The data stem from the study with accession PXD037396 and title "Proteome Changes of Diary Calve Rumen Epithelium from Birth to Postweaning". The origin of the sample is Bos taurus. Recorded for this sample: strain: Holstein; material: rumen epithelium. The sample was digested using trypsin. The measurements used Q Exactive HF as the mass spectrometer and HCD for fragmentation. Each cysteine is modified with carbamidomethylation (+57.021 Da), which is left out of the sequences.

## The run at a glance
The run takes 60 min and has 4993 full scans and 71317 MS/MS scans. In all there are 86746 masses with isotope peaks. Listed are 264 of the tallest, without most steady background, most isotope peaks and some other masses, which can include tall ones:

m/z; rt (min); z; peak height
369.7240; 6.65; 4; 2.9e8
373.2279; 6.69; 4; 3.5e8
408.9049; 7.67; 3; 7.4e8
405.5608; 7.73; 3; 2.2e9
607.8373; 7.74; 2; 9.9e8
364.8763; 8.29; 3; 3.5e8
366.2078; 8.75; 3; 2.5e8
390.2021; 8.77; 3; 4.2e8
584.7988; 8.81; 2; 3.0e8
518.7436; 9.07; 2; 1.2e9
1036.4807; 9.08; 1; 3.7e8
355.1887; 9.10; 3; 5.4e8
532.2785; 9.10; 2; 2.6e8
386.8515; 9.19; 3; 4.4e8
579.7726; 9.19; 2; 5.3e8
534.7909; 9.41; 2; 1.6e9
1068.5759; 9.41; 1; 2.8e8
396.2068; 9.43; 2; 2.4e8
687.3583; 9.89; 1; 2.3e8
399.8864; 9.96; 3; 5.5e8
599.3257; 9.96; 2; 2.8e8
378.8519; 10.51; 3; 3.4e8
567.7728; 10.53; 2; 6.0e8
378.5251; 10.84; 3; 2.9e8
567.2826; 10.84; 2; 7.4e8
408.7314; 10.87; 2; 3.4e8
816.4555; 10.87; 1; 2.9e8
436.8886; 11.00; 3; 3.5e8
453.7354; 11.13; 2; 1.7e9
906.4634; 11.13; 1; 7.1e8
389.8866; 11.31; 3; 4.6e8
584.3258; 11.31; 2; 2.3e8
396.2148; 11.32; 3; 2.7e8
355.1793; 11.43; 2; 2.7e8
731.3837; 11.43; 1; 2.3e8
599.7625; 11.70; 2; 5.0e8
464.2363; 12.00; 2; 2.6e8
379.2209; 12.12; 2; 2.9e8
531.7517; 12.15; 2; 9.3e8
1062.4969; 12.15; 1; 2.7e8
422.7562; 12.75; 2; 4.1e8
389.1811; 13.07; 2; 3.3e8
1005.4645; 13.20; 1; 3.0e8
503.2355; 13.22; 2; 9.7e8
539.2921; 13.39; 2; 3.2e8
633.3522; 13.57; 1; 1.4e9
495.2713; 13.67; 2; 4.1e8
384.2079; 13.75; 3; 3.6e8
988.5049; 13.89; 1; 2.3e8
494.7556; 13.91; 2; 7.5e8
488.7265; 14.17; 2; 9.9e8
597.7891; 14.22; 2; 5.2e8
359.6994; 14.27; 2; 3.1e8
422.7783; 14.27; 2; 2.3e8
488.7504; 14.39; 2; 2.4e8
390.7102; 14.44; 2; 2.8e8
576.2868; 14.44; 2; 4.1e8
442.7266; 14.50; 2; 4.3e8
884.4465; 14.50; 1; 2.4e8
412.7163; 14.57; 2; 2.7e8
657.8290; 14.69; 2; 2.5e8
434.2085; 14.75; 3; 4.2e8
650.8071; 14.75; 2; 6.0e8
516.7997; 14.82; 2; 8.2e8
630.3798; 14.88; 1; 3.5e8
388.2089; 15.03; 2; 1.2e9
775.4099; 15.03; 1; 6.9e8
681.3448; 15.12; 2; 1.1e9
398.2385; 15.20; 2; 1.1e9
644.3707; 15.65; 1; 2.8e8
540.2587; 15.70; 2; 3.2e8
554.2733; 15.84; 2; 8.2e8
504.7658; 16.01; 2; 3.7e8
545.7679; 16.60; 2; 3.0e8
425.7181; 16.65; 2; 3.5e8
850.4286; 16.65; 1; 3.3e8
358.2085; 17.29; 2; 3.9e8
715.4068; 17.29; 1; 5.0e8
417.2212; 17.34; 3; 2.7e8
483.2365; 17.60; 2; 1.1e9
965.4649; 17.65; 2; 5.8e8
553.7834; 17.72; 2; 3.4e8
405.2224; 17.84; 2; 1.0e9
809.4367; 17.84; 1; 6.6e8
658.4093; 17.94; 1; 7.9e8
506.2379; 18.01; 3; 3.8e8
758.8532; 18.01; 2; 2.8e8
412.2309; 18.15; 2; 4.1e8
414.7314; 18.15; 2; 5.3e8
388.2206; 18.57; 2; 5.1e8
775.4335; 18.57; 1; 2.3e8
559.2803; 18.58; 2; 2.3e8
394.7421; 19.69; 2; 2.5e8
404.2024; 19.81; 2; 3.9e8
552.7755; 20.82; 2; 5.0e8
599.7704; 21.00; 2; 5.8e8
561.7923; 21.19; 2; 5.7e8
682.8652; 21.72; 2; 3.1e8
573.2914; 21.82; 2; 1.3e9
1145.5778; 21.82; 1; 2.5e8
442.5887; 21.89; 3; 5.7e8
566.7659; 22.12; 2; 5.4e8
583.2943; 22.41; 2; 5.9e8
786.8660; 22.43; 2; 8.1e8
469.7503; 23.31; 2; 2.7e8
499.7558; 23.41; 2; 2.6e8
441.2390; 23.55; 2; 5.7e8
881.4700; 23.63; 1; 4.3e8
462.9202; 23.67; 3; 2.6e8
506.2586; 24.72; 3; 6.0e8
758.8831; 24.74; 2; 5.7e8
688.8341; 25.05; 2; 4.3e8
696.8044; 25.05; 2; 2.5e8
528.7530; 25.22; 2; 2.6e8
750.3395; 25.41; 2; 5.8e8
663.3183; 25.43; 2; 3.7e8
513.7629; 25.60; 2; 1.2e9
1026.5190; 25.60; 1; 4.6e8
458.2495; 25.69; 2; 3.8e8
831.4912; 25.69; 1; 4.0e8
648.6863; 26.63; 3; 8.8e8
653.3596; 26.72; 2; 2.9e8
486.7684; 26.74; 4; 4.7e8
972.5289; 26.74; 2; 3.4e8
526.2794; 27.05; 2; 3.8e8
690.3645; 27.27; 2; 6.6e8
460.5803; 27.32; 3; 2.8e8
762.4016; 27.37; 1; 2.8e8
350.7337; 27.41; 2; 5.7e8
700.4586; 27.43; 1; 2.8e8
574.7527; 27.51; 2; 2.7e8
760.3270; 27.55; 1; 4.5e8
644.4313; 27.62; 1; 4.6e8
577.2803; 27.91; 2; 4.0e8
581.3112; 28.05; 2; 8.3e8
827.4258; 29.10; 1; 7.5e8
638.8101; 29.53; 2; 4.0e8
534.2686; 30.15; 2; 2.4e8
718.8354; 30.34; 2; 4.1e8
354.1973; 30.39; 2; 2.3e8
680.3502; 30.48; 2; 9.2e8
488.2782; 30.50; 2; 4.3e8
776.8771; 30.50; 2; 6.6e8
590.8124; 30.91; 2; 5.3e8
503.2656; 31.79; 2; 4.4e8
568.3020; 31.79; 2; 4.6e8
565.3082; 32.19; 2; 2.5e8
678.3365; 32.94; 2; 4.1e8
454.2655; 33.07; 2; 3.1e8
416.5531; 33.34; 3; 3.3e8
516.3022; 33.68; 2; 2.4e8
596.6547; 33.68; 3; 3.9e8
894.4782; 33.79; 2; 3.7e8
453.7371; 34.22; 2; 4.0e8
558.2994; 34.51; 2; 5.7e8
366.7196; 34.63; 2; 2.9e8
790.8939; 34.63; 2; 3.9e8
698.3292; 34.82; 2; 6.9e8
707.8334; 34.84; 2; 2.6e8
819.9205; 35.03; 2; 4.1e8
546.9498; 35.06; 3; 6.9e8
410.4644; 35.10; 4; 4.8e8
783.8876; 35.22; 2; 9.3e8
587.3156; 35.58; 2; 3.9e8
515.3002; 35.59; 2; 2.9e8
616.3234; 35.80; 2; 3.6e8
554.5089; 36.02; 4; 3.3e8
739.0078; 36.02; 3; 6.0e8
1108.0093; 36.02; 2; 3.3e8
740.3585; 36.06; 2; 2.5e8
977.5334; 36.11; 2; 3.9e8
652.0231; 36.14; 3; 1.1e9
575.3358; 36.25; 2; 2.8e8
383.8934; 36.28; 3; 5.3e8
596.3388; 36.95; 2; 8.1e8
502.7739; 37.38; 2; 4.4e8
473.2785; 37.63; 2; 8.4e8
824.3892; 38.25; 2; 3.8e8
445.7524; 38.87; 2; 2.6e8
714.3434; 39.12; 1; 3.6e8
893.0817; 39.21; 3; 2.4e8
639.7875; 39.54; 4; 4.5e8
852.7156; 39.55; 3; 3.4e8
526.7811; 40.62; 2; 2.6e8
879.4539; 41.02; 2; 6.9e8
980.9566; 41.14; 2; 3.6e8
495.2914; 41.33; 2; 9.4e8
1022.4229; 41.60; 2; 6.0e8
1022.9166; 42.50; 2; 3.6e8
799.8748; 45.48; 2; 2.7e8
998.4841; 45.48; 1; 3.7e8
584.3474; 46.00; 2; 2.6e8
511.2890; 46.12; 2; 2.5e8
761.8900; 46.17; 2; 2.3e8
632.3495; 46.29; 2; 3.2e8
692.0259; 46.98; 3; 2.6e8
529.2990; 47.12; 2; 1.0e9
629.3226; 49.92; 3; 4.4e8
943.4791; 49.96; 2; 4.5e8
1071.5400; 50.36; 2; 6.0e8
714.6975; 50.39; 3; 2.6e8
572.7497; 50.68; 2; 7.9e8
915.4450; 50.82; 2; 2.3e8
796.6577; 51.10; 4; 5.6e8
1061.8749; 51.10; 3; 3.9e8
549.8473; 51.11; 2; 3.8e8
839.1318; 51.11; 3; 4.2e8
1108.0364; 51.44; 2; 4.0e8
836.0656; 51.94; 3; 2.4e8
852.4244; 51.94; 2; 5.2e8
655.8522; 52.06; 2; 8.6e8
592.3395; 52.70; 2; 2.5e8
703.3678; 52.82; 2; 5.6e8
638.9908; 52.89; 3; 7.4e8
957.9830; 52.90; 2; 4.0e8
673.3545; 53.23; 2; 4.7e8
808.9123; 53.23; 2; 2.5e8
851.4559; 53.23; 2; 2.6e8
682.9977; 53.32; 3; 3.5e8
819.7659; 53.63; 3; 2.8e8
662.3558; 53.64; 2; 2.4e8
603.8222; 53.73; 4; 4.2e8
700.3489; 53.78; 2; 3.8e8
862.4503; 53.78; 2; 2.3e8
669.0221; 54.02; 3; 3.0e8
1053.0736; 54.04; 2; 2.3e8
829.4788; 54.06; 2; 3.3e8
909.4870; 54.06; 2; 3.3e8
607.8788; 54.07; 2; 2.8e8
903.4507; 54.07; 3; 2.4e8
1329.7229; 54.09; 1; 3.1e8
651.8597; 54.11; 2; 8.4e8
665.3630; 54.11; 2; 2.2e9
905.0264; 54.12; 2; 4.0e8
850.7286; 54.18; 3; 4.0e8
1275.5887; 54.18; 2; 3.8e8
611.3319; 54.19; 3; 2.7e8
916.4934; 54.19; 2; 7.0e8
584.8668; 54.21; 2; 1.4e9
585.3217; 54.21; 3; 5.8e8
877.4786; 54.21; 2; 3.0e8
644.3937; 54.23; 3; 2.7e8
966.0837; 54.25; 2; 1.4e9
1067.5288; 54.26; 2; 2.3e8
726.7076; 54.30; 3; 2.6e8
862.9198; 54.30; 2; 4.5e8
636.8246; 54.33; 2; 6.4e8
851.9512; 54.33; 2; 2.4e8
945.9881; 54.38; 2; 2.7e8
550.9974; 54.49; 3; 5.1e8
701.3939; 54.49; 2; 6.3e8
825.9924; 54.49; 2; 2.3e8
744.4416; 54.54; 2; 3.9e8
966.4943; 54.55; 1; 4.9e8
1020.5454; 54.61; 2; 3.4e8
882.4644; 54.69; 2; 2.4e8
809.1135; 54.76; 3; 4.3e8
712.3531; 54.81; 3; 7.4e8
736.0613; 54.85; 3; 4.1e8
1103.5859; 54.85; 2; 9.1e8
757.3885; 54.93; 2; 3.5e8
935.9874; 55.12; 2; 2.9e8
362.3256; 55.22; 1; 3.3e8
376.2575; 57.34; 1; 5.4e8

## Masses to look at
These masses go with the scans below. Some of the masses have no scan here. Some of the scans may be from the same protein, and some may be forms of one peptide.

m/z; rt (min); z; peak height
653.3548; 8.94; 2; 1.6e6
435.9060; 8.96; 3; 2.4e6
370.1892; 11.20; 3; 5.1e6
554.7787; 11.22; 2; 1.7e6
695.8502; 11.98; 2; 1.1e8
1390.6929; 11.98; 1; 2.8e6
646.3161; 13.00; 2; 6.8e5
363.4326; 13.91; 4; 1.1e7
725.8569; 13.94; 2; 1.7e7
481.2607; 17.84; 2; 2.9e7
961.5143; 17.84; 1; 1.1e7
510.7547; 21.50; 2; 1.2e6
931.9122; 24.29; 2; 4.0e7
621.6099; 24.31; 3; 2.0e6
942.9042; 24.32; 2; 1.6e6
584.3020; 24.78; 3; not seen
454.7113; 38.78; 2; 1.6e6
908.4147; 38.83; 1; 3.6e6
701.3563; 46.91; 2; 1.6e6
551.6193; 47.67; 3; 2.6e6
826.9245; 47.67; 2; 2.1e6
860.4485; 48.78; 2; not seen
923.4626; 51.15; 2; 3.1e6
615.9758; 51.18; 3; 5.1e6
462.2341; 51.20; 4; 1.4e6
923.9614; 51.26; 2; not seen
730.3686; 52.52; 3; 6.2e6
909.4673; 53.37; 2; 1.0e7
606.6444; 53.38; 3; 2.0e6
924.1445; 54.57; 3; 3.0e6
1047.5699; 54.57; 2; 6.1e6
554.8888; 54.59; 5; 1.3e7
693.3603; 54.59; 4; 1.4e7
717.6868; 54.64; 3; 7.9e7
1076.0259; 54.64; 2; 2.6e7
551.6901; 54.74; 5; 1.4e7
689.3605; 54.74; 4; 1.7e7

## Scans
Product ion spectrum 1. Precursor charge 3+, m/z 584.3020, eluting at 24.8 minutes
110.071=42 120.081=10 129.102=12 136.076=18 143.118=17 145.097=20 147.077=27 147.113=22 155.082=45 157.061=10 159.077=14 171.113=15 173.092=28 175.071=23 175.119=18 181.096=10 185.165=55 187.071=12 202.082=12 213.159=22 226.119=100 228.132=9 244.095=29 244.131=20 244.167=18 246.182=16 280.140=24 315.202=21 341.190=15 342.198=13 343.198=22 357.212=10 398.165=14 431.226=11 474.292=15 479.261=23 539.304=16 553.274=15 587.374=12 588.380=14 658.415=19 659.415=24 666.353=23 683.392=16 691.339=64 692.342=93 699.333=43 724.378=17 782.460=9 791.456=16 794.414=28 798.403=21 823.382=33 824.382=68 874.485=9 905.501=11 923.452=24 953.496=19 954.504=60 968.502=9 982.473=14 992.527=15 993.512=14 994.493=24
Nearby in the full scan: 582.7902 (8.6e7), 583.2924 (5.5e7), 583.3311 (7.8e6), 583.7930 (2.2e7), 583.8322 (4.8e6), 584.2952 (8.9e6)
Ranked matches:
1. AAHIFNEGLVCHQVR (good, 90%)
Ions assigned:
| m/z | ion |
|---|---|
| 110.071 | imm H |
| 120.081 | imm F |
| 175.119 | y1 |
| 280.140 | b3 |
| 539.304 | y4 |
| 699.333 | y5 |
| 798.403 | y6 |
| 968.502 | y8 |

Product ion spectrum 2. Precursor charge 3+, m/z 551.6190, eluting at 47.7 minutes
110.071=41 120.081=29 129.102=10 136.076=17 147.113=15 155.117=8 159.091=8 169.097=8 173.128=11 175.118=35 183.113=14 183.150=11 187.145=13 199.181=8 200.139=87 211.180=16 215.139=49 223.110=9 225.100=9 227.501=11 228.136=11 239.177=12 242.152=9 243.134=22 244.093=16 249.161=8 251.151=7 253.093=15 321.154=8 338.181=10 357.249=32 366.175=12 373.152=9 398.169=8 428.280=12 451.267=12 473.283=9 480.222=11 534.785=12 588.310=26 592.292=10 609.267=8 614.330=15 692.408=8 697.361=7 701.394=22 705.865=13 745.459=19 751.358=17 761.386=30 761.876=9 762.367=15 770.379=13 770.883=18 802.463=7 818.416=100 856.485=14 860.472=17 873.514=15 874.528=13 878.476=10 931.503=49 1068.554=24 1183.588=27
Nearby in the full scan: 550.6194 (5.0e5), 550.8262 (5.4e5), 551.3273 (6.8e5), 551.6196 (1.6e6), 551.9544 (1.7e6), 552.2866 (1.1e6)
Ranked matches:
1. IENIDHLGFYIYR (firm, 99%)
Ions assigned:
| m/z | ion |
|---|---|
| 110.071 | imm H |
| 120.081 | imm F |
| 136.076 | imm Y |
| 175.118 | y1 |
| 200.139 | internal NI-CO |
| 215.139 | a2 |
| 228.136 | internal NI |
| 243.134 | b2 |
| 244.093 | internal EN |
| 251.151 | internal HL |
| 253.093 | internal DH |
| 321.154 | y2-NH3 |
| 338.181 | y2 |
| 366.175 | internal IDH |
| 451.267 | y3 |
| 480.222 | internal NIDH |
| 534.785 | y8++ |
| 592.292 | y9++ |
| 614.330 | y4 |
| 705.865 | y11++ |
| 761.386 | y5 |
| 761.876 | y12-NH3++ |
| 770.379 | y12++ |
| 770.883 | y12++ 13C |
| 818.416 | y6 |
| 931.503 | y7 |
| 1068.554 | y8 |
| 1183.588 | y9 |

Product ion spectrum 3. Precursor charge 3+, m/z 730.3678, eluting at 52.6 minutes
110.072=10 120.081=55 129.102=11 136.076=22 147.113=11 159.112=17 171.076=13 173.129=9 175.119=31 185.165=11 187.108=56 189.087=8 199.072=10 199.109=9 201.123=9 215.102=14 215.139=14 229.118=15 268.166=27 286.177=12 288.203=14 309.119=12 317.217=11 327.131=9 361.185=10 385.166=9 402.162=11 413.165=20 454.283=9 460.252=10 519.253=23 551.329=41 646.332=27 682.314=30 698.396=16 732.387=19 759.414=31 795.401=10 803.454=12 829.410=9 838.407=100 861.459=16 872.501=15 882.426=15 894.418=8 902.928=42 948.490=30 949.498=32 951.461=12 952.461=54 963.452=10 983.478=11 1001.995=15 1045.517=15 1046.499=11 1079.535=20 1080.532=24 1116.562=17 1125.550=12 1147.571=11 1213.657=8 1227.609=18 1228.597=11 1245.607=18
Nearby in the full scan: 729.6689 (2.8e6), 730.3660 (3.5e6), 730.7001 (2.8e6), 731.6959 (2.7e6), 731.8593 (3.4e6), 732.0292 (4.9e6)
Ranked matches:
1. VSVVEPGNFIAATSLYGGTER with a sodium ion in place of a proton (+21.982 Da); the site is not settled (good, 90%)
Ions assigned:
| m/z | ion |
|---|---|
| 120.081 | imm F |
| 136.076 | imm Y |
| 159.112 | a2 |
| 175.119 | y1 |
| 187.108 | b2 |
| 268.166 | b3-H2O |
| 286.177 | b3 |
| 519.253 | y5 |
| 682.314 | y6 |
| 795.401 | y7 |
| 882.426 | y8 |
| 894.418 | y17-NH3++ |
| 902.928 | y17++ |
| 951.461 | b9 |
| 952.461 | y18++ |
| 983.478 | y9 |
| 1001.995 | y19++ |
| 1045.517 | y20++ |
| 1125.550 | y11 |

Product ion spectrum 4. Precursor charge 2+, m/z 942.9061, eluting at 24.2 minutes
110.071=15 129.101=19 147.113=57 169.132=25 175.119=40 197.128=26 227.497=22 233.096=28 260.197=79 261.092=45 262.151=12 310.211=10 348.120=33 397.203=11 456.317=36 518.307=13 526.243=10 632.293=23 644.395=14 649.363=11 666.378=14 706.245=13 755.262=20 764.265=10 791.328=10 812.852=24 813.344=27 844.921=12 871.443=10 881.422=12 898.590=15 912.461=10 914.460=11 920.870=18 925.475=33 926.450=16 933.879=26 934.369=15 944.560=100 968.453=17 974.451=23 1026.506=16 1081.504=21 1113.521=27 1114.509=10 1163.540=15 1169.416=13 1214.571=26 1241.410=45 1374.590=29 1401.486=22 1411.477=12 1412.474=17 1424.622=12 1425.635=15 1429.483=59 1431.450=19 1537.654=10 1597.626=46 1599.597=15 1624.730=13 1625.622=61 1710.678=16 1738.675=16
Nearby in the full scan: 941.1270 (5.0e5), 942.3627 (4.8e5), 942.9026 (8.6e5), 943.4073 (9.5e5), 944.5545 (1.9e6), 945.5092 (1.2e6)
Ranked matches:
1. MESYCTSGSTDTSPVIK with a sodium ion in place of a proton (+21.982 Da) (unlocalised) (good, 90%)
Ions assigned:
| m/z | ion |
|---|---|
| 129.101 | y1-H2O |
| 147.113 | y1 |
| 169.132 | internal PV-CO |
| 197.128 | internal PV |
| 233.096 | a2 |
| 260.197 | y2 |
| 261.092 | b2 |
| 310.211 | internal PVI |
| 348.120 | b3 |
| 456.317 | y4 |
| 644.395 | y6 |
| 812.852 | y15++ |
| 933.879 | parent-H2O++ |
| 1026.506 | y10 |
| 1113.521 | y11 |
| 1214.571 | y12 |
| 1241.410 | b11 |
| 1401.486 | a13 |
| 1411.477 | b13-H2O |
| 1412.474 | b13-H2O 13C |
| 1429.483 | b13 |
| 1537.654 | y14 |
| 1624.730 | y15 |
| 1625.622 | b15 |
| 1738.675 | b16 |

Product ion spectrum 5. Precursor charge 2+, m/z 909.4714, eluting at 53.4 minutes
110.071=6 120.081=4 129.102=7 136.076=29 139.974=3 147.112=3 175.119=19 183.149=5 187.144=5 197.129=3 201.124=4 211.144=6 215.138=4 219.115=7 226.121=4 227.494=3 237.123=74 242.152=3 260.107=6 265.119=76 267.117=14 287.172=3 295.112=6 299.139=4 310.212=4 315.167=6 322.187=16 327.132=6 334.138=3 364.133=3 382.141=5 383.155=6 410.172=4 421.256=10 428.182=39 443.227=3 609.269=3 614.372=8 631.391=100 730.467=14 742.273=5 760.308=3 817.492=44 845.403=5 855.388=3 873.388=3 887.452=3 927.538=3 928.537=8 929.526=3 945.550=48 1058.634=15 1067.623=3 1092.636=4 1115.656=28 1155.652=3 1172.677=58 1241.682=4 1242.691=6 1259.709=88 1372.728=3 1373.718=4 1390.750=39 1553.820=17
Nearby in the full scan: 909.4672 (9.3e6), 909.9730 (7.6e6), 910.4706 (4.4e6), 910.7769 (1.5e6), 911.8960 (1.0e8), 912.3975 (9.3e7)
Ranked matches:
1. TYYMSGGLQSVPIVFR (firm, 99%)
Ions assigned:
| m/z | ion |
|---|---|
| 120.081 | imm F |
| 136.076 | imm Y |
| 175.119 | y1 |
| 183.149 | internal PI-CO |
| 197.129 | internal VP |
| 211.144 | internal PI |
| 237.123 | a2 |
| 265.119 | b2 |
| 267.117 | internal YM-CO |
| 295.112 | internal YM |
| 299.139 | internal YY-CO |
| 310.212 | internal VPI |
| 315.167 | internal QSV |
| 322.187 | y2 |
| 327.132 | internal YY |
| 364.133 | internal YMS-H2O |
| 382.141 | internal YMS |
| 410.172 | b3-H2O |
| 421.256 | y3 |
| 428.182 | b3 |
| 631.391 | y5 |
| 730.467 | y6 |
| 817.492 | y7 |
| 873.388 | b8 |
| 927.538 | y8-H2O |
| 945.550 | y8 |
| 1058.634 | y9 |
| 1115.656 | y10 |
| 1155.652 | y11-NH3 |
| 1172.677 | y11 |
| 1242.691 | y12-NH3 |
| 1259.709 | y12 |
| 1372.728 | y13-H2O |
| 1373.718 | y13-NH3 |
| 1390.750 | y13 |
| 1553.820 | y14 |

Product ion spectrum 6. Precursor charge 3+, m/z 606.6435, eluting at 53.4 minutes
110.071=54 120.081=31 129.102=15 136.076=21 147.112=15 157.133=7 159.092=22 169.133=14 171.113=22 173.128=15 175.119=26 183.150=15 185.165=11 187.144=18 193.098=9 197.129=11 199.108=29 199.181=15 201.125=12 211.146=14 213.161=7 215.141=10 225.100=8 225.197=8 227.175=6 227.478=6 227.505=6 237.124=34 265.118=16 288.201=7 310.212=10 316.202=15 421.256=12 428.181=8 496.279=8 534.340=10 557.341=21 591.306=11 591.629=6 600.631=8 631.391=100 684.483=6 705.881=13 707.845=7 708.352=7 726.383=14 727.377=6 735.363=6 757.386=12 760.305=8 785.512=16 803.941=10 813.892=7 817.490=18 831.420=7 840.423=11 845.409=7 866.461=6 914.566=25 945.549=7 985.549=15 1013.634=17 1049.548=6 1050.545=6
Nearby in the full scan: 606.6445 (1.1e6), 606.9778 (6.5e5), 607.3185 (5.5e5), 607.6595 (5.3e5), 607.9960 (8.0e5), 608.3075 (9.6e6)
The same neutral mass as scan 5, at another charge and at about the same time. The peaks in common include scan 5's b2, b3, y1, y3, y5, y7 and y8.
Ranked matches:
1. TYYMSGGLQSVPIVFR (firm, 99%)
Ions assigned:
| m/z | ion |
|---|---|
| 120.081 | imm F |
| 136.076 | imm Y |
| 175.119 | y1 |
| 237.124 | a2 |
| 265.118 | b2 |
| 310.212 | internal VPI |
| 316.202 | y5++ |
| 421.256 | y3 |
| 428.181 | b3 |
| 534.340 | y4 |
| 631.391 | y5 |
| 760.305 | b7 |
| 817.490 | y7 |
| 945.549 | y8 |

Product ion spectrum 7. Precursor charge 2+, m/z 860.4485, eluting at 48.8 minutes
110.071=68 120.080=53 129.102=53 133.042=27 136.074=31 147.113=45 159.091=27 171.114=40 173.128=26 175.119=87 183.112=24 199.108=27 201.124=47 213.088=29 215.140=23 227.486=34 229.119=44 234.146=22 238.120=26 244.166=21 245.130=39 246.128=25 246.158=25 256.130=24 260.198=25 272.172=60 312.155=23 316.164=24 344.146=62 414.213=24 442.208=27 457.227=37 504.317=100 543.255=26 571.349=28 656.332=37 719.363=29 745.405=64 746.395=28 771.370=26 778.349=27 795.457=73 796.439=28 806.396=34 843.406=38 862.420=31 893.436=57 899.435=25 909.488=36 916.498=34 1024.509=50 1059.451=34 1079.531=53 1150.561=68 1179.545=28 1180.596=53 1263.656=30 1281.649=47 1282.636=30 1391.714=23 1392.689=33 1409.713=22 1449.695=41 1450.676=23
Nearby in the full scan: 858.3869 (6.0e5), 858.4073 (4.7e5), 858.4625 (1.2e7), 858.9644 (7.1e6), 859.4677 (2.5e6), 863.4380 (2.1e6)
Ranked matches:
1. DLDLLASVSSPSSSVSR (good, 90%)
Ions assigned:
| m/z | ion |
|---|---|
| 175.119 | y1 |
| 201.124 | a2 |
| 229.119 | b2 |
| 344.146 | b3 |
| 457.227 | b4 |
| 719.363 | y7 |
| 746.395 | y15++ |
| 806.396 | y8 |
| 893.436 | y9 |
| 1079.531 | y11 |
| 1150.561 | y12 |
| 1263.656 | y13 |

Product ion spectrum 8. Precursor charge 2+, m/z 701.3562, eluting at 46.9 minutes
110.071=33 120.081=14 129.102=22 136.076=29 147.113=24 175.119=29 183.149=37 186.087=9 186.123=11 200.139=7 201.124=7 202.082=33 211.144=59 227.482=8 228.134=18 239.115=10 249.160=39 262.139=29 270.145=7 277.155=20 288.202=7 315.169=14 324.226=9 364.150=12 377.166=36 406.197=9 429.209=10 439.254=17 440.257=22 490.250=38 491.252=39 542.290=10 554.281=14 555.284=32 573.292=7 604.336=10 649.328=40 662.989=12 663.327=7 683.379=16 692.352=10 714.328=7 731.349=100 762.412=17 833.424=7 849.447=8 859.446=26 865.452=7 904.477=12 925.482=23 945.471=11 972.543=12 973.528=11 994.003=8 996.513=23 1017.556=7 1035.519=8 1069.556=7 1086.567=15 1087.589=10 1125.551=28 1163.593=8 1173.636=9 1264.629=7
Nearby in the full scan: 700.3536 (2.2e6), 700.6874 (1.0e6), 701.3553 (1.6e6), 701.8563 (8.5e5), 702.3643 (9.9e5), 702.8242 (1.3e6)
Ranked matches:
1. LYEAYLPETFR (firm, 99%)
Ions assigned:
| m/z | ion |
|---|---|
| 120.081 | imm F |
| 136.076 | imm Y |
| 175.119 | y1 |
| 249.160 | a2 |
| 277.155 | b2 |
| 364.150 | internal YEA |
| 406.197 | b3 |
| 490.250 | y8-NH3++ |
| 554.281 | y9-H2O++ |
| 649.328 | y5 |
| 692.352 | parent-H2O++ |
| 762.412 | y6 |
| 925.482 | y7 |
| 996.513 | y8 |
| 1125.551 | y9 |

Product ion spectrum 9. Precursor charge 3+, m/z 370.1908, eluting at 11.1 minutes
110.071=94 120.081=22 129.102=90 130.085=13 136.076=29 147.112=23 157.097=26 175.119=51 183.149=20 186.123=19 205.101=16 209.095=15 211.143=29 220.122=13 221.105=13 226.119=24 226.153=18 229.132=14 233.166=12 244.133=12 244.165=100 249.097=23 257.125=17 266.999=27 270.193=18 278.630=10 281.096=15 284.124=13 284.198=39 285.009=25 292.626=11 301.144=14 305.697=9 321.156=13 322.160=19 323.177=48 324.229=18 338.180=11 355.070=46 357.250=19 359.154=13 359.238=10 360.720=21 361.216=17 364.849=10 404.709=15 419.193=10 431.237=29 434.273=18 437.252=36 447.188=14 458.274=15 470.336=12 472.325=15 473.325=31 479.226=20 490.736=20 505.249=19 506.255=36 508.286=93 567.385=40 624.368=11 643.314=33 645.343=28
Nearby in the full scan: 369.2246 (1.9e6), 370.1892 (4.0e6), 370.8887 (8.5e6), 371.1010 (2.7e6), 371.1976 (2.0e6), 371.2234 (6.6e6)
Ranked matches:
1. KGN[+0.9840]YHAVYR (firm, 98%)
Ions assigned:
| m/z | ion |
|---|---|
| 110.071 | imm H |
| 136.076 | imm Y |
| 175.119 | y1 |
| 186.123 | b2 |
| 284.124 | b3-NH3 |
| 292.626 | b5-NH3++ |
| 301.144 | b5++ |
| 321.156 | y2-NH3 |
| 323.177 | y5++ |
| 338.180 | y2 |
| 404.709 | y6++ |
| 437.252 | y3 |
| 447.188 | b4-NH3 |
| 490.736 | y8++ |
| 508.286 | y4 |
| 645.343 | y5 |

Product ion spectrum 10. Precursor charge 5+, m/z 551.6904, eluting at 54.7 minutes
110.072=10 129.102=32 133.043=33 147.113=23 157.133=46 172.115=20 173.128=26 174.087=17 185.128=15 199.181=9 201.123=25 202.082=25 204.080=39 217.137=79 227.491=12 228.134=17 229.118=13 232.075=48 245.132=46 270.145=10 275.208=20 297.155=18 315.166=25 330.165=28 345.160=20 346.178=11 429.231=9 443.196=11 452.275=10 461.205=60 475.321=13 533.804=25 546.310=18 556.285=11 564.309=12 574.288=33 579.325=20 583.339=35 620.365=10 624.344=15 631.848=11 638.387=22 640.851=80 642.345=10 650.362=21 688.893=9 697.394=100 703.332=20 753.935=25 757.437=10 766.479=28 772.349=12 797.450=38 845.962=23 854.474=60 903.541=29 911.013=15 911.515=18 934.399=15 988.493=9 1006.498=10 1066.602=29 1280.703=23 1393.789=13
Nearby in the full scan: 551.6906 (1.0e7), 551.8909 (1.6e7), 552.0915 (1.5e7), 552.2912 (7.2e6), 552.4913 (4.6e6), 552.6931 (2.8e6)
Ranked matches:
1. MLTDLECAINSLIDVYHKYSLKK (firm, 99%)
Ions assigned:
| m/z | ion |
|---|---|
| 110.072 | imm H |
| 129.102 | y1-H2O |
| 133.043 | imm C(cam) |
| 147.113 | y1 |
| 157.133 | internal AI-CO |
| 173.128 | internal SL-CO |
| 174.087 | internal NS-CO |
| 185.128 | internal AI |
| 201.123 | internal SL |
| 202.082 | internal NS |
| 204.080 | internal CA-CO |
| 217.137 | a2 |
| 228.134 | internal IN |
| 229.118 | internal DL |
| 232.075 | internal CA |
| 245.132 | b2 |
| 275.208 | y2 |
| 297.155 | internal INS-H2O |
| 315.166 | internal INS |
| 330.165 | internal LTD |
| 345.160 | internal CAI |
| 346.178 | b3 |
| 429.231 | internal SLID |
| 443.196 | b4-H2O |
| 452.275 | y7++ |
| 461.205 | b4 |
| 475.321 | y4 |
| 533.804 | y8++ |
| 556.285 | b5-H2O |
| 574.288 | b5 |
| 583.339 | y9++ |
| 631.848 | y10-H2O++ |
| 638.387 | y5 |
| 640.851 | y10++ |
| 697.394 | y11++ |
| 703.332 | b6 |
| 753.935 | y12++ |
| 766.479 | y6 |
| 797.450 | y13++ |
| 845.962 | y14-NH3++ |
| 854.474 | y14++ |
| 903.541 | y7 |
| 911.013 | y15++ |
| 911.515 | y15++ 13C |
| 934.399 | b8 |
| 1066.602 | y8 |
| 1280.703 | y10 |
| 1393.789 | y11 |

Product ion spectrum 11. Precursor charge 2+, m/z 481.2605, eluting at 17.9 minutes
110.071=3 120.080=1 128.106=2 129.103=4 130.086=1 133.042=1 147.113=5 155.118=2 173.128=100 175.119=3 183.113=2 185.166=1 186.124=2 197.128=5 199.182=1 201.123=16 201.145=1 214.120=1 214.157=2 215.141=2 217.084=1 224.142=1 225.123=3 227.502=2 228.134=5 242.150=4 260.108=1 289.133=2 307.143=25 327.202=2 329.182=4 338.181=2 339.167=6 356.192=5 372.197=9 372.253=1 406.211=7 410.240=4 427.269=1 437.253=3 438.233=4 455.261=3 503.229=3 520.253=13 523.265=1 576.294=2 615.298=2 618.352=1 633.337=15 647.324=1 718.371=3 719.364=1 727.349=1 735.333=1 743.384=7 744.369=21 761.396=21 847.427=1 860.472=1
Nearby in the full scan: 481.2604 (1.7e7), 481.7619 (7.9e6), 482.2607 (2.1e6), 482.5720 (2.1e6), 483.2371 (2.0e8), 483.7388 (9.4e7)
Ranked matches:
1. TVQLNVCK (firm, 99%)
Ions assigned:
| m/z | ion |
|---|---|
| 129.103 | y1-H2O |
| 130.086 | y1-NH3 |
| 133.042 | imm C(cam) |
| 147.113 | y1 |
| 173.128 | a2 |
| 183.113 | b2-H2O |
| 186.124 | internal NV-CO |
| 201.123 | b2 |
| 214.120 | internal NV |
| 214.157 | internal QL-CO |
| 228.134 | internal VQ |
| 242.150 | internal QL |
| 260.108 | internal VC |
| 289.133 | y2-H2O |
| 307.143 | y2 |
| 327.202 | internal LNV |
| 329.182 | b3 |
| 356.192 | internal QLN |
| 406.211 | y3 |
| 455.261 | internal VQLN |
| 503.229 | y4-NH3 |
| 520.253 | y4 |
| 633.337 | y5 |
| 744.369 | y6-NH3 |
| 761.396 | y6 |
| 860.472 | y7 |

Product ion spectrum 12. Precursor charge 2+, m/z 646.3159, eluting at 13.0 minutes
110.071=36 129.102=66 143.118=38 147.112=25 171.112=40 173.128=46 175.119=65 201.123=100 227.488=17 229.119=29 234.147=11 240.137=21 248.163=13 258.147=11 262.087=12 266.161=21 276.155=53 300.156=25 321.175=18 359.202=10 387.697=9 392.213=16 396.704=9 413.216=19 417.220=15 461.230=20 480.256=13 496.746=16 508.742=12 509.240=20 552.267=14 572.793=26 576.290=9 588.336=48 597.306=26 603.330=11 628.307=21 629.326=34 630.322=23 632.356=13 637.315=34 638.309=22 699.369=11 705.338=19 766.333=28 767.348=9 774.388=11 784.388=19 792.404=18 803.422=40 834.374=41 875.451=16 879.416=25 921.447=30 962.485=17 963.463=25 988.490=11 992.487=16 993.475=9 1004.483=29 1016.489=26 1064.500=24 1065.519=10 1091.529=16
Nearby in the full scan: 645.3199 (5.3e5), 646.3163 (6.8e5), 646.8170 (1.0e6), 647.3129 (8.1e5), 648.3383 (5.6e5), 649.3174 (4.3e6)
Ranked matches:
1. GLEAHEEIHKE (firm, 99%)
Ions assigned:
| m/z | ion |
|---|---|
| 110.071 | imm H |
| 143.118 | a2 |
| 171.112 | b2 |
| 258.147 | y2-H2O |
| 276.155 | y2 |
| 300.156 | b3 |
| 413.216 | y3 |
| 461.230 | y7++ |
| 496.746 | y8++ |
| 508.742 | b9++ |
| 509.240 | internal HEEI |
| 552.267 | y9-H2O++ |
| 572.793 | b10++ |
| 637.315 | parent-H2O++ |
| 638.309 | y5-NH3 |
| 766.333 | b7 |
| 767.348 | y6-NH3 |
| 784.388 | y6 |
| 879.416 | b8 |
| 921.447 | y7 |
| 988.490 | a9 |
| 992.487 | y8 |
| 1016.489 | b9 |

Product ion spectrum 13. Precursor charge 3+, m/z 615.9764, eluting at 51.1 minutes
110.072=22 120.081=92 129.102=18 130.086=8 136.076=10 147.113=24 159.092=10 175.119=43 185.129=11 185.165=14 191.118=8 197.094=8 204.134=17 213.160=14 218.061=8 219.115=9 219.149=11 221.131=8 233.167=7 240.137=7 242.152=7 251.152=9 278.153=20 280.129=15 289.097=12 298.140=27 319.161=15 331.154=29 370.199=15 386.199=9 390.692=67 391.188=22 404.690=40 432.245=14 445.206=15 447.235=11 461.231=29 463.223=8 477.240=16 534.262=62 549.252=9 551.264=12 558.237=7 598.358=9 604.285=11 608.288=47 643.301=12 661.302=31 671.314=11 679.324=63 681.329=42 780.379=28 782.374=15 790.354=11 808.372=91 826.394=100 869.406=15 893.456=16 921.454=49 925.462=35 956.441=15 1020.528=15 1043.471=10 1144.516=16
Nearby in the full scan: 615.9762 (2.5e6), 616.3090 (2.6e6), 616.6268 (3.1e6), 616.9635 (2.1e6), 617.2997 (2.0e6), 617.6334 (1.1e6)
Ranked matches:
1. HLHSEGFLVFAGCLMK (firm, 99%)
Ions assigned:
| m/z | ion |
|---|---|
| 110.072 | imm H |
| 120.081 | imm F |
| 129.102 | y1-H2O |
| 130.086 | y1-NH3 |
| 147.113 | y1 |
| 185.165 | internal LV-CO |
| 213.160 | internal LV |
| 218.061 | internal GC |
| 251.152 | b2 |
| 278.153 | y2 |
| 289.097 | internal AGC |
| 331.154 | b6++ |
| 370.199 | b3-H2O |
| 404.690 | b7++ |
| 461.231 | b8++ |
| 551.264 | y4 |
| 604.285 | b5 |
| 608.288 | y5 |
| 643.301 | b6-H2O |
| 661.302 | b6 |
| 679.324 | y6 |
| 780.379 | a7 |
| 790.354 | b7-H2O |
| 808.372 | b7 |
| 826.394 | y7 |
| 893.456 | a8 |
| 921.454 | b8 |
| 925.462 | y8 |
| 1020.528 | b9 |

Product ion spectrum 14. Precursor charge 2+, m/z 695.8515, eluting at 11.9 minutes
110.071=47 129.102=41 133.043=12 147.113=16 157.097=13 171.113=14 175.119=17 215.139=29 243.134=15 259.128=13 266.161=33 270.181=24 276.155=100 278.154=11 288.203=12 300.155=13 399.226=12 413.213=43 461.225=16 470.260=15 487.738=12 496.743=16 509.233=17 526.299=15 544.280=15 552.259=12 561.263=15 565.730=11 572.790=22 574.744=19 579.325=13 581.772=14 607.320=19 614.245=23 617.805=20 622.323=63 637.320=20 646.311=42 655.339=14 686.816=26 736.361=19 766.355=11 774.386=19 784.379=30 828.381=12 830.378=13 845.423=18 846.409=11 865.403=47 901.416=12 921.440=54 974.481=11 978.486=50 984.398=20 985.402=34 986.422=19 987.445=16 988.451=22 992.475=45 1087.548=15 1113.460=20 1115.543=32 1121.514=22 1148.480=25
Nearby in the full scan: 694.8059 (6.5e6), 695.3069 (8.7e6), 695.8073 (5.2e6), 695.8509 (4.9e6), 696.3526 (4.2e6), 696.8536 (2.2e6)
Against scan 12, the neutral mass is about 99.07 Da heavier. Recurring here: that scan's y2, y3, y6, y7, y7++, y8 and y8++. Shifted by that mass: that scan's b2 to 270.181 (b3 here), b3 to 399.226 (b4 here), b7 to 865.403 (b8 here), b8 to 978.486 (b9 here), b9 to 1115.543 (b10 here).
Ranked matches:
1. VGLEAHEEIHKE (firm, 99%)
Ions assigned:
| m/z | ion |
|---|---|
| 110.071 | imm H |
| 129.102 | a2 |
| 157.097 | b2 |
| 171.113 | internal GL |
| 215.139 | internal LE-CO |
| 243.134 | internal LE |
| 259.128 | y2-NH3 |
| 266.161 | internal HK |
| 270.181 | b3 |
| 276.155 | y2 |
| 300.155 | internal GLE |
| 399.226 | b4 |
| 413.213 | y3 |
| 461.225 | y7++ |
| 470.260 | b5 |
| 487.738 | y8-H2O++ |
| 496.743 | y8++ |
| 509.233 | internal HEEI |
| 526.299 | y4 |
| 552.259 | y9-H2O++ |
| 561.263 | y9++ |
| 579.325 | a6 |
| 607.320 | b6 |
| 617.805 | y10++ |
| 622.323 | b11++ |
| 646.311 | y11++ |
| 655.339 | y5 |
| 736.361 | b7 |
| 784.379 | y6 |
| 865.403 | b8 |
| 921.440 | y7 |
| 978.486 | b9 |
| 992.475 | y8 |
| 1087.548 | a10 |
| 1115.543 | b10 |
| 1121.514 | y9 |

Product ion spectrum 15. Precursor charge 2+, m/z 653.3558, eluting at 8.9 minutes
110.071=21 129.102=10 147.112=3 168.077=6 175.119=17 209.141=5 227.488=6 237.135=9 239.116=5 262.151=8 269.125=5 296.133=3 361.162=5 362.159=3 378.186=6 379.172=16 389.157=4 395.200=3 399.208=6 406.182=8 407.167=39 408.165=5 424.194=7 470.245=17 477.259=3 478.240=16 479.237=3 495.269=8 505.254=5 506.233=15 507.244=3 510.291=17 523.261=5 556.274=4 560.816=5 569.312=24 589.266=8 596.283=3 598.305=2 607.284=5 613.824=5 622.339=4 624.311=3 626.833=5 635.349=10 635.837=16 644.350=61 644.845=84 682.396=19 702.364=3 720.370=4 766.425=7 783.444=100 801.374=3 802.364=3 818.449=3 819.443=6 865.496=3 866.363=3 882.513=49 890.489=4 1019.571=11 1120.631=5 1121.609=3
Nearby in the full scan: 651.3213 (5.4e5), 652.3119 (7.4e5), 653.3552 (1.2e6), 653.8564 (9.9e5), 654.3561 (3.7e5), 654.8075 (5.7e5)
Ranked matches:
1. QGTHVTIVAHSR (firm, 99%)
Ions assigned:
| m/z | ion |
|---|---|
| 110.071 | imm H |
| 168.077 | b2-H2O |
| 175.119 | y1 |
| 209.141 | internal HV-CO |
| 237.135 | internal HV |
| 239.116 | internal TH |
| 262.151 | y2 |
| 269.125 | b3-H2O |
| 296.133 | internal GTH |
| 395.200 | internal GTHV |
| 399.208 | y3 |
| 406.182 | b4-H2O |
| 407.167 | b4-NH3 |
| 424.194 | b4 |
| 470.245 | y4 |
| 495.269 | a5 |
| 505.254 | b5-H2O |
| 506.233 | b5-NH3 |
| 510.291 | y9++ |
| 523.261 | b5 |
| 560.816 | y10++ |
| 569.312 | y5 |
| 607.284 | b6-NH3 |
| 624.311 | b6 |
| 644.350 | parent-H2O++ |
| 644.845 | parent-NH3++ |
| 682.396 | y6 |
| 720.370 | b7-NH3 |
| 766.425 | y7-NH3 |
| 783.444 | y7 |
| 818.449 | b8-H2O |
| 819.443 | b8-NH3 |
| 865.496 | y8-NH3 |
| 882.513 | y8 |
| 1019.571 | y9 |
| 1120.631 | y10 |

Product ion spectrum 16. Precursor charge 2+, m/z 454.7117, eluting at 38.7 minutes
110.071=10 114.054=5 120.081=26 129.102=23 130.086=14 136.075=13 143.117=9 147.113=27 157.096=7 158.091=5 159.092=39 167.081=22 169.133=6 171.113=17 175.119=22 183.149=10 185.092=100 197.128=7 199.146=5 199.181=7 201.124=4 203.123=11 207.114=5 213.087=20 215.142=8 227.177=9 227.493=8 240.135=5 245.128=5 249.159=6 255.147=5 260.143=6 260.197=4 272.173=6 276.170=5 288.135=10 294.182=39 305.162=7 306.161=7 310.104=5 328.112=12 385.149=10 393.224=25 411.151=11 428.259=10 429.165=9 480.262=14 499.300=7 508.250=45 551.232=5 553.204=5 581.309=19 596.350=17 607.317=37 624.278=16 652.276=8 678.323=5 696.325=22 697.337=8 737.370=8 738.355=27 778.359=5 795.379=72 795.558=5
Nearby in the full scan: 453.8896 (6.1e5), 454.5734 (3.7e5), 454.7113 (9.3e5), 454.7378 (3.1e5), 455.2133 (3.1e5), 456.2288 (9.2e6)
Ranked matches:
1. [+26.0157]-DADTWFK (good, 85%)
Ions assigned:
| m/z | ion |
|---|---|
| 114.054 | a1 |
| 120.081 | imm F |
| 129.102 | y1-H2O |
| 130.086 | y1-NH3 |
| 147.113 | y1 |
| 159.092 | imm W |
| 185.092 | a2 |
| 213.087 | b2 |
| 276.170 | y2-H2O |
| 294.182 | y2 |
| 310.104 | b3-H2O |
| 328.112 | b3 |
| 411.151 | b4-H2O |
| 429.165 | b4 |
| 480.262 | y3 |
| 581.309 | y4 |
| 678.323 | y5-H2O |

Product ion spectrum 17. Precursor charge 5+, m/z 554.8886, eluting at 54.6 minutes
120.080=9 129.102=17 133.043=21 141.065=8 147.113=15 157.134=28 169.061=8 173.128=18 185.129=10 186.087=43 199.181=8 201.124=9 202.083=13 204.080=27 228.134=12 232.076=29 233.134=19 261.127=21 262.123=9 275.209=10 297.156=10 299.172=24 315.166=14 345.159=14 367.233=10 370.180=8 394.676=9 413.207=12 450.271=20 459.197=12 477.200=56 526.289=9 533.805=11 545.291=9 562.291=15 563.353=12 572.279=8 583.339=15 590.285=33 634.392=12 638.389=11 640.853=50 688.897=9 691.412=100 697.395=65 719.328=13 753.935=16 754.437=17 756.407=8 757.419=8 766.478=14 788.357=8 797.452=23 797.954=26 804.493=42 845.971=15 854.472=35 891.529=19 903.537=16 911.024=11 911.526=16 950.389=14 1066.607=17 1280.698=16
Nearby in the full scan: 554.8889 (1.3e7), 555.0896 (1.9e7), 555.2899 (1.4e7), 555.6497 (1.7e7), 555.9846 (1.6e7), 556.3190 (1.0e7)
Compared with scan 10, this peptide measures about 15.99 Da heavier. Shared peaks include scan 10's y9++, y10, y10++, y11++, y12++, y13++, y14++ and y15++. Moved by the same mass: scan 10's b2 to 261.127, b4 to 477.200, b5 to 590.285, b6 to 719.328, b8 to 950.389.
Ranked matches:
1. M[+15.9949]LTDLECAINSLIDVYHKYSLKK (firm, 99%)
Ions assigned:
| m/z | ion |
|---|---|
| 129.102 | y1-H2O |
| 133.043 | imm C(cam) |
| 147.113 | y1 |
| 157.134 | internal AI-CO |
| 173.128 | internal SL-CO |
| 185.129 | internal AI |
| 201.124 | internal SL |
| 202.083 | internal NS |
| 204.080 | internal CA-CO |
| 228.134 | internal IN |
| 232.076 | internal CA |
| 233.134 | a2 |
| 261.127 | b2 |
| 275.209 | y2 |
| 297.156 | internal INS-H2O |
| 299.172 | internal AIN |
| 315.166 | internal INS |
| 345.159 | internal CAI |
| 459.197 | b4-H2O |
| 477.200 | b4 |
| 526.289 | b5-CH4SO |
| 533.805 | y8++ |
| 562.291 | a5 |
| 572.279 | b5-H2O |
| 583.339 | y9++ |
| 590.285 | b5 |
| 638.389 | y5 |
| 640.853 | y10++ |
| 697.395 | y11++ |
| 719.328 | b6 |
| 753.935 | y12++ |
| 754.437 | y12++ 13C |
| 766.478 | y6 |
| 797.452 | y13++ |
| 797.954 | y13++ 13C |
| 845.971 | y14-NH3++ |
| 854.472 | y14++ |
| 903.537 | y7 |
| 911.024 | y15++ |
| 911.526 | y15++ 13C |
| 950.389 | b8 |
| 1066.607 | y8 |
| 1280.698 | y10 |

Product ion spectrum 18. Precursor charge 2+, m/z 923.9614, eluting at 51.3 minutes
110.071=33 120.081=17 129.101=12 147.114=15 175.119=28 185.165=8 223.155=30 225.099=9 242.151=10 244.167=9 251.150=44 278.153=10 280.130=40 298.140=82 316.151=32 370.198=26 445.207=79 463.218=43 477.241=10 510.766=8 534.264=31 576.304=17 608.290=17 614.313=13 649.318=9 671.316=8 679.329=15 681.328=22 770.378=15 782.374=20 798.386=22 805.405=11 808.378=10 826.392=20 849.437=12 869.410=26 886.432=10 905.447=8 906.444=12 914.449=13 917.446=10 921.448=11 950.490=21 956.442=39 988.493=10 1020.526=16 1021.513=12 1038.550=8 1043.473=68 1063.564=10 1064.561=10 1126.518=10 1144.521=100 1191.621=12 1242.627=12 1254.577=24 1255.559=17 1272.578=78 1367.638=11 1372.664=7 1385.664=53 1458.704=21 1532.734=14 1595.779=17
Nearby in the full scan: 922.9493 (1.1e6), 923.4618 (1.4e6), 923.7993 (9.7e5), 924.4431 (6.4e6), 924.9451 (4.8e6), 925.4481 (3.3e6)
Ranked matches:
1. HLHSEGFLVFAGCLMK at M+1 (firm, 99%)
Ions assigned:
| m/z | ion |
|---|---|
| 110.071 | imm H |
| 120.081 | imm F |
| 129.101 | y1-H2O |
| 147.114 | y1 |
| 223.155 | a2 |
| 251.150 | b2 |
| 278.153 | y2 |
| 370.198 | b3-H2O |
| 510.766 | b9++ |
| 608.290 | y5 |
| 679.329 | y6 |
| 798.386 | y14++ |
| 808.378 | b7 |
| 826.392 | y7 |
| 914.449 | parent-H2O++ |
| 921.448 | b8 |
| 1020.526 | b9 |
| 1021.513 | y9-NH3 |
| 1038.550 | y9 |
| 1242.627 | y11 |
| 1458.704 | y13 |
| 1595.779 | y14 |

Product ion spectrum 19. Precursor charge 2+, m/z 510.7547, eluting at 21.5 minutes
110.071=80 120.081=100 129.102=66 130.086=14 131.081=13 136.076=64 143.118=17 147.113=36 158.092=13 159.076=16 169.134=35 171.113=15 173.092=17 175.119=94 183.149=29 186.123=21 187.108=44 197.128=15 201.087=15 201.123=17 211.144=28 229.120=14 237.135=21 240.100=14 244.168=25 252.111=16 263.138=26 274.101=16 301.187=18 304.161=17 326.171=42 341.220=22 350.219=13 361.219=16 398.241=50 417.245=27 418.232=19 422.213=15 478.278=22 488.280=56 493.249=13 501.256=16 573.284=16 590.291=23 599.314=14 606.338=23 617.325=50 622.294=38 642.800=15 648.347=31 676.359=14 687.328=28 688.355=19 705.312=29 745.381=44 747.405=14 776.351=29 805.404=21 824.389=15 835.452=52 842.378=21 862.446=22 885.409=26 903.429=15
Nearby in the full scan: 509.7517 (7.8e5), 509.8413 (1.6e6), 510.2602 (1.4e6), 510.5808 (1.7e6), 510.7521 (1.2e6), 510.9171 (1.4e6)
Ranked matches:
1. SADVCVTIR (good, 90%)
Ions assigned:
| m/z | ion |
|---|---|
| 131.081 | a2 |
| 158.092 | y1-NH3 |
| 159.076 | b2 |
| 175.119 | y1 |
| 274.101 | b3 |
| 648.347 | y5 |
| 747.405 | y6 |
| 862.446 | y7 |
Another precursor seems to contribute: HVLQQFADNDVSR [z=3] - b2 237.135, b3 350.219, y3 361.219, b4 478.278, y5 590.291, b5 606.338, y6 705.312, y7 776.351

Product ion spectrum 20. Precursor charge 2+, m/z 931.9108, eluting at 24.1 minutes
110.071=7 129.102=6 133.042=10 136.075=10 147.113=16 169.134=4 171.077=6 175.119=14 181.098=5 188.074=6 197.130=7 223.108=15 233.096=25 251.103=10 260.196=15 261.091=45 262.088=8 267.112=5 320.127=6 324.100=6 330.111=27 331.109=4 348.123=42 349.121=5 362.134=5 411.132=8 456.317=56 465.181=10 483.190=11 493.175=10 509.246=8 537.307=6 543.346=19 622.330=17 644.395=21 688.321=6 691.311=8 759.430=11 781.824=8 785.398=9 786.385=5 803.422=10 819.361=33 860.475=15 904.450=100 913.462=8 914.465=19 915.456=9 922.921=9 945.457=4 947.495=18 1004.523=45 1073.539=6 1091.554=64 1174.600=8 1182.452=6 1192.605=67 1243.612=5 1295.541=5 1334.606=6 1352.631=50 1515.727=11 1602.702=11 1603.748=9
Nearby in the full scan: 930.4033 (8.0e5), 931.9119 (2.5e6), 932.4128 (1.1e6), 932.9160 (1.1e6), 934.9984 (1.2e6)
Relative to scan 4, this peptide measures about 21.99 Da lighter. Recurring here: scan 4's b2, b3, y1, y2, y4 and y6. Moved by the same mass: scan 4's y10 to 1004.523, y11 to 1091.554, y12 to 1192.605.
Ranked matches:
1. MESYCTSGSTDTSPVIK (firm, 99%)
Ions assigned:
| m/z | ion |
|---|---|
| 129.102 | y1-H2O |
| 133.042 | imm C(cam) |
| 136.075 | imm Y |
| 147.113 | y1 |
| 169.134 | internal PV-CO |
| 197.130 | internal PV |
| 223.108 | internal SY-CO |
| 233.096 | a2 |
| 251.103 | internal SY |
| 260.196 | y2 |
| 261.091 | b2 |
| 320.127 | a3 |
| 324.100 | internal YC |
| 330.111 | b3-H2O |
| 348.123 | b3 |
| 411.132 | internal SYC |
| 456.317 | y4 |
| 493.175 | b4-H2O |
| 543.346 | y5 |
| 644.395 | y6 |
| 759.430 | y7 |
| 860.475 | y8 |
| 922.921 | parent-H2O++ |
| 947.495 | y9 |
| 1004.523 | y10 |
| 1073.539 | y11-H2O |
| 1091.554 | y11 |
| 1174.600 | y12-H2O |
| 1192.605 | y12 |
| 1334.606 | y13-H2O |
| 1352.631 | y13 |
| 1602.702 | y15 |

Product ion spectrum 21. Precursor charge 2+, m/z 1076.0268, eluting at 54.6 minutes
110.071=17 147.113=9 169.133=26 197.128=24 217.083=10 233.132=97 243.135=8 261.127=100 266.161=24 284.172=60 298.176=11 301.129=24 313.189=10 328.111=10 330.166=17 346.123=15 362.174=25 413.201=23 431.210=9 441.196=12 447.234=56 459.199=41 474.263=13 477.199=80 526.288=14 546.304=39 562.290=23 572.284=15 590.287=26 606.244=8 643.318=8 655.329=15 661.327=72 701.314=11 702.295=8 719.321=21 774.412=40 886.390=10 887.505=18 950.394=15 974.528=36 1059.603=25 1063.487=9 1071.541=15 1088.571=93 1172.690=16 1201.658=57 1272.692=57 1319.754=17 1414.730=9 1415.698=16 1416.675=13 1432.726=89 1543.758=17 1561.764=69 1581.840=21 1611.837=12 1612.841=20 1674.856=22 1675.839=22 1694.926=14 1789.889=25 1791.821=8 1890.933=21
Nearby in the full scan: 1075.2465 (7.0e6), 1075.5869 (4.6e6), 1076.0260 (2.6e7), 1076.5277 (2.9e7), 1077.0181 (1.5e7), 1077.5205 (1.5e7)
Relative to scan 17, the neutral mass is about 619.37 Da lighter. Shared peaks include scan 17's b2, b4, b5, b6, b8 and y1. Shifted by that mass: scan 17's y7 to 284.172 (y2 here), y8 to 447.234 (y3 here), y10 to 661.327 (y5 here).
Ranked matches:
1. M[+15.9949]LTDLECAINSLIDVYHK (firm, 99%)
Ions assigned:
| m/z | ion |
|---|---|
| 110.071 | imm H |
| 147.113 | y1 |
| 197.128 | b2-CH4SO |
| 217.083 | internal TD |
| 233.132 | a2 |
| 243.135 | internal LE |
| 261.127 | b2 |
| 266.161 | y2-H2O |
| 284.172 | y2 |
| 298.176 | b3-CH4SO |
| 301.129 | internal YH |
| 330.166 | internal LTD |
| 362.174 | b3 |
| 413.201 | b4-CH4SO |
| 447.234 | y3 |
| 459.199 | internal CAIN |
| 477.199 | b4 |
| 526.288 | b5-CH4SO |
| 546.304 | y4 |
| 562.290 | a5 |
| 590.287 | b5 |
| 643.318 | y5-H2O |
| 655.329 | b6-CH4SO |
| 661.327 | y5 |
| 701.314 | b6-H2O |
| 719.321 | b6 |
| 774.412 | y6 |
| 887.505 | y7 |
| 950.394 | b8 |
| 974.528 | y8 |
| 1063.487 | b9 |
| 1071.541 | y9-NH3 |
| 1088.571 | y9 |
| 1201.658 | y10 |
| 1272.692 | y11 |
| 1414.730 | y12-H2O |
| 1415.698 | y12-NH3 |
| 1432.726 | y12 |
| 1543.758 | y13-H2O |
| 1561.764 | y13 |
| 1674.856 | y14 |
| 1789.889 | y15 |
| 1890.933 | y16 |

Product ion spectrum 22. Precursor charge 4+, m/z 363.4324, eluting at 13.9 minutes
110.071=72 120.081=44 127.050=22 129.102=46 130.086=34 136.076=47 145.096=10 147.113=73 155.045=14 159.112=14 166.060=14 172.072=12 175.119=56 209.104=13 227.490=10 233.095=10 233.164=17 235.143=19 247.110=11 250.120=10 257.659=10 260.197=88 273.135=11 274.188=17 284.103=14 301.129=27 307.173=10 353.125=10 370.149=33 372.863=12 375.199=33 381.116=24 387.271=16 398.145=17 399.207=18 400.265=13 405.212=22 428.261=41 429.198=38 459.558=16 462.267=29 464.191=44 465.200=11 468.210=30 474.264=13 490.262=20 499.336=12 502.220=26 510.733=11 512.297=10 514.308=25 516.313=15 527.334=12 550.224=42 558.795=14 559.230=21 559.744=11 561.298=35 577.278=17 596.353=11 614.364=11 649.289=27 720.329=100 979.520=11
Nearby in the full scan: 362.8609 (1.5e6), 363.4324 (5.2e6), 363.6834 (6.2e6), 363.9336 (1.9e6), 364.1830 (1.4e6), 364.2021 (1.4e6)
Ranked matches:
1. GNYHAVYRDDLK (firm, 99%)
Ions assigned:
| m/z | ion |
|---|---|
| 110.071 | imm H |
| 129.102 | y1-H2O |
| 130.086 | y1-NH3 |
| 136.076 | imm Y |
| 147.113 | y1 |
| 155.045 | b2-NH3 |
| 172.072 | b2 |
| 260.197 | y2 |
| 372.863 | y9+++ |
| 405.212 | y6++ |
| 490.262 | y8++ |
| 550.224 | internal YRDD |
| 558.795 | y9++ |
| 979.520 | y8 |

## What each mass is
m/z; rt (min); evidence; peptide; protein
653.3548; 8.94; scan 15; QGTHVTIVAHSR; PDHB
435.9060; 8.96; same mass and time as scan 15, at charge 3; QGTHVTIVAHSR; PDHB
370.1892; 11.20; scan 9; KGN[+0.9840]YHAVYR; S100A8
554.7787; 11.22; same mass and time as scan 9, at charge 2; KGN[+0.9840]YHAVYR; S100A8
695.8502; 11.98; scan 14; VGLEAHEEIHKE; S100A8
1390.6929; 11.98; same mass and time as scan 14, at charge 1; VGLEAHEEIHKE; S100A8
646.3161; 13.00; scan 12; GLEAHEEIHKE; S100A8
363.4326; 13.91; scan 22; GNYHAVYRDDLK; S100A8
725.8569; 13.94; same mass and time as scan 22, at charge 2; GNYHAVYRDDLK; S100A8
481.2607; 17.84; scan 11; TVQLNVCK; BDH1
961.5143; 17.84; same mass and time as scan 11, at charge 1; TVQLNVCK; BDH1
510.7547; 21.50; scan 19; SADVCVTIR; ITM2B
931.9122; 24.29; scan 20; MESYCTSGSTDTSPVIK; BDH1
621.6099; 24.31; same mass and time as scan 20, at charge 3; MESYCTSGSTDTSPVIK; BDH1
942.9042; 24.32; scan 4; MESYCTSGSTDTSPVIK, carrying a sodium ion in place of a proton (+21.982 Da) at an undetermined site; BDH1
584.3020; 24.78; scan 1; AAHIFNEGLVCHQVR; MYO1B
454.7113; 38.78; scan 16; [+26.0157]-DADTWFK; S100A8
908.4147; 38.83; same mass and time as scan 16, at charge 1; [+26.0157]-DADTWFK; S100A8
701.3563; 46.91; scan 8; LYEAYLPETFR; SMAP2
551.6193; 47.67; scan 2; IENIDHLGFYIYR; ITM2B
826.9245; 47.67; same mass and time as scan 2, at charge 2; IENIDHLGFYIYR; ITM2B
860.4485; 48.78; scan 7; DLDLLASVSSPSSSVSR; SMAP2
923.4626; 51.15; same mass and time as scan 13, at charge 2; HLHSEGFLVFAGCLMK; BDH1
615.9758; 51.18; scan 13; HLHSEGFLVFAGCLMK; BDH1
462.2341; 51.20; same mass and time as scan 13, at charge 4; HLHSEGFLVFAGCLMK; BDH1
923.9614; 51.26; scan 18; HLHSEGFLVFAGCLMK at M+1; BDH1
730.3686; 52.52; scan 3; VSVVEPGNFIAATSLYGGTER with a sodium ion in place of a proton (+21.982 Da); the site is not settled; BDH1
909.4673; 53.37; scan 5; TYYMSGGLQSVPIVFR; PDHB
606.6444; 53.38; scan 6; TYYMSGGLQSVPIVFR; PDHB
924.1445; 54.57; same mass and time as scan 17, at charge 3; M[+15.9949]LTDLECAINSLIDVYHKYSLKK; S100A8
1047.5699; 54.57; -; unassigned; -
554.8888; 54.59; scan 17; M[+15.9949]LTDLECAINSLIDVYHKYSLKK; S100A8
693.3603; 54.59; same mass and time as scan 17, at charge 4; M[+15.9949]LTDLECAINSLIDVYHKYSLKK; S100A8
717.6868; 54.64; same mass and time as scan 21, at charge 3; M[+15.9949]LTDLECAINSLIDVYHK; S100A8
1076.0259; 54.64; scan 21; M[+15.9949]LTDLECAINSLIDVYHK; S100A8
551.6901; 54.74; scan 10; MLTDLECAINSLIDVYHKYSLKK; S100A8
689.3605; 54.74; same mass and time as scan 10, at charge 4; MLTDLECAINSLIDVYHKYSLKK; S100A8

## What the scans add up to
- Scans 2 and 19: 2 peptides of Integral membrane protein 2B (ITM2B, Q3T0P7). These scans cover residues 209-221 and 244-252 of its 266 residues.
- Scans 3, 4, 11, 13, 18 and 20: 4 peptides of D-beta-hydroxybutyrate dehydrogenase, mitochondrial (BDH1, Q02337). These scans cover residues 74-89, 109-116, 233-253 and 285-301 of its 344 residues.
- Scans 5, 6 and 15: 2 peptides of Pyruvate dehydrogenase E1 component subunit beta, mitochondrial (PDHB, P11966). These scans cover residues 130-145 and 233-244 of its 359 residues.
- Scans 7 and 8: 2 peptides of Stromal membrane-associated protein 2 (SMAP2, Q5EA00). These scans cover residues 92-102 and 210-226 of its 429 residues.
- Scans 9, 10, 12, 14, 16, 17, 21 and 22: 7 peptides of Protein S100-A8 (S100A8, P28782). These scans cover residues 1-35, 50-56 and 78-89 of its 89 residues.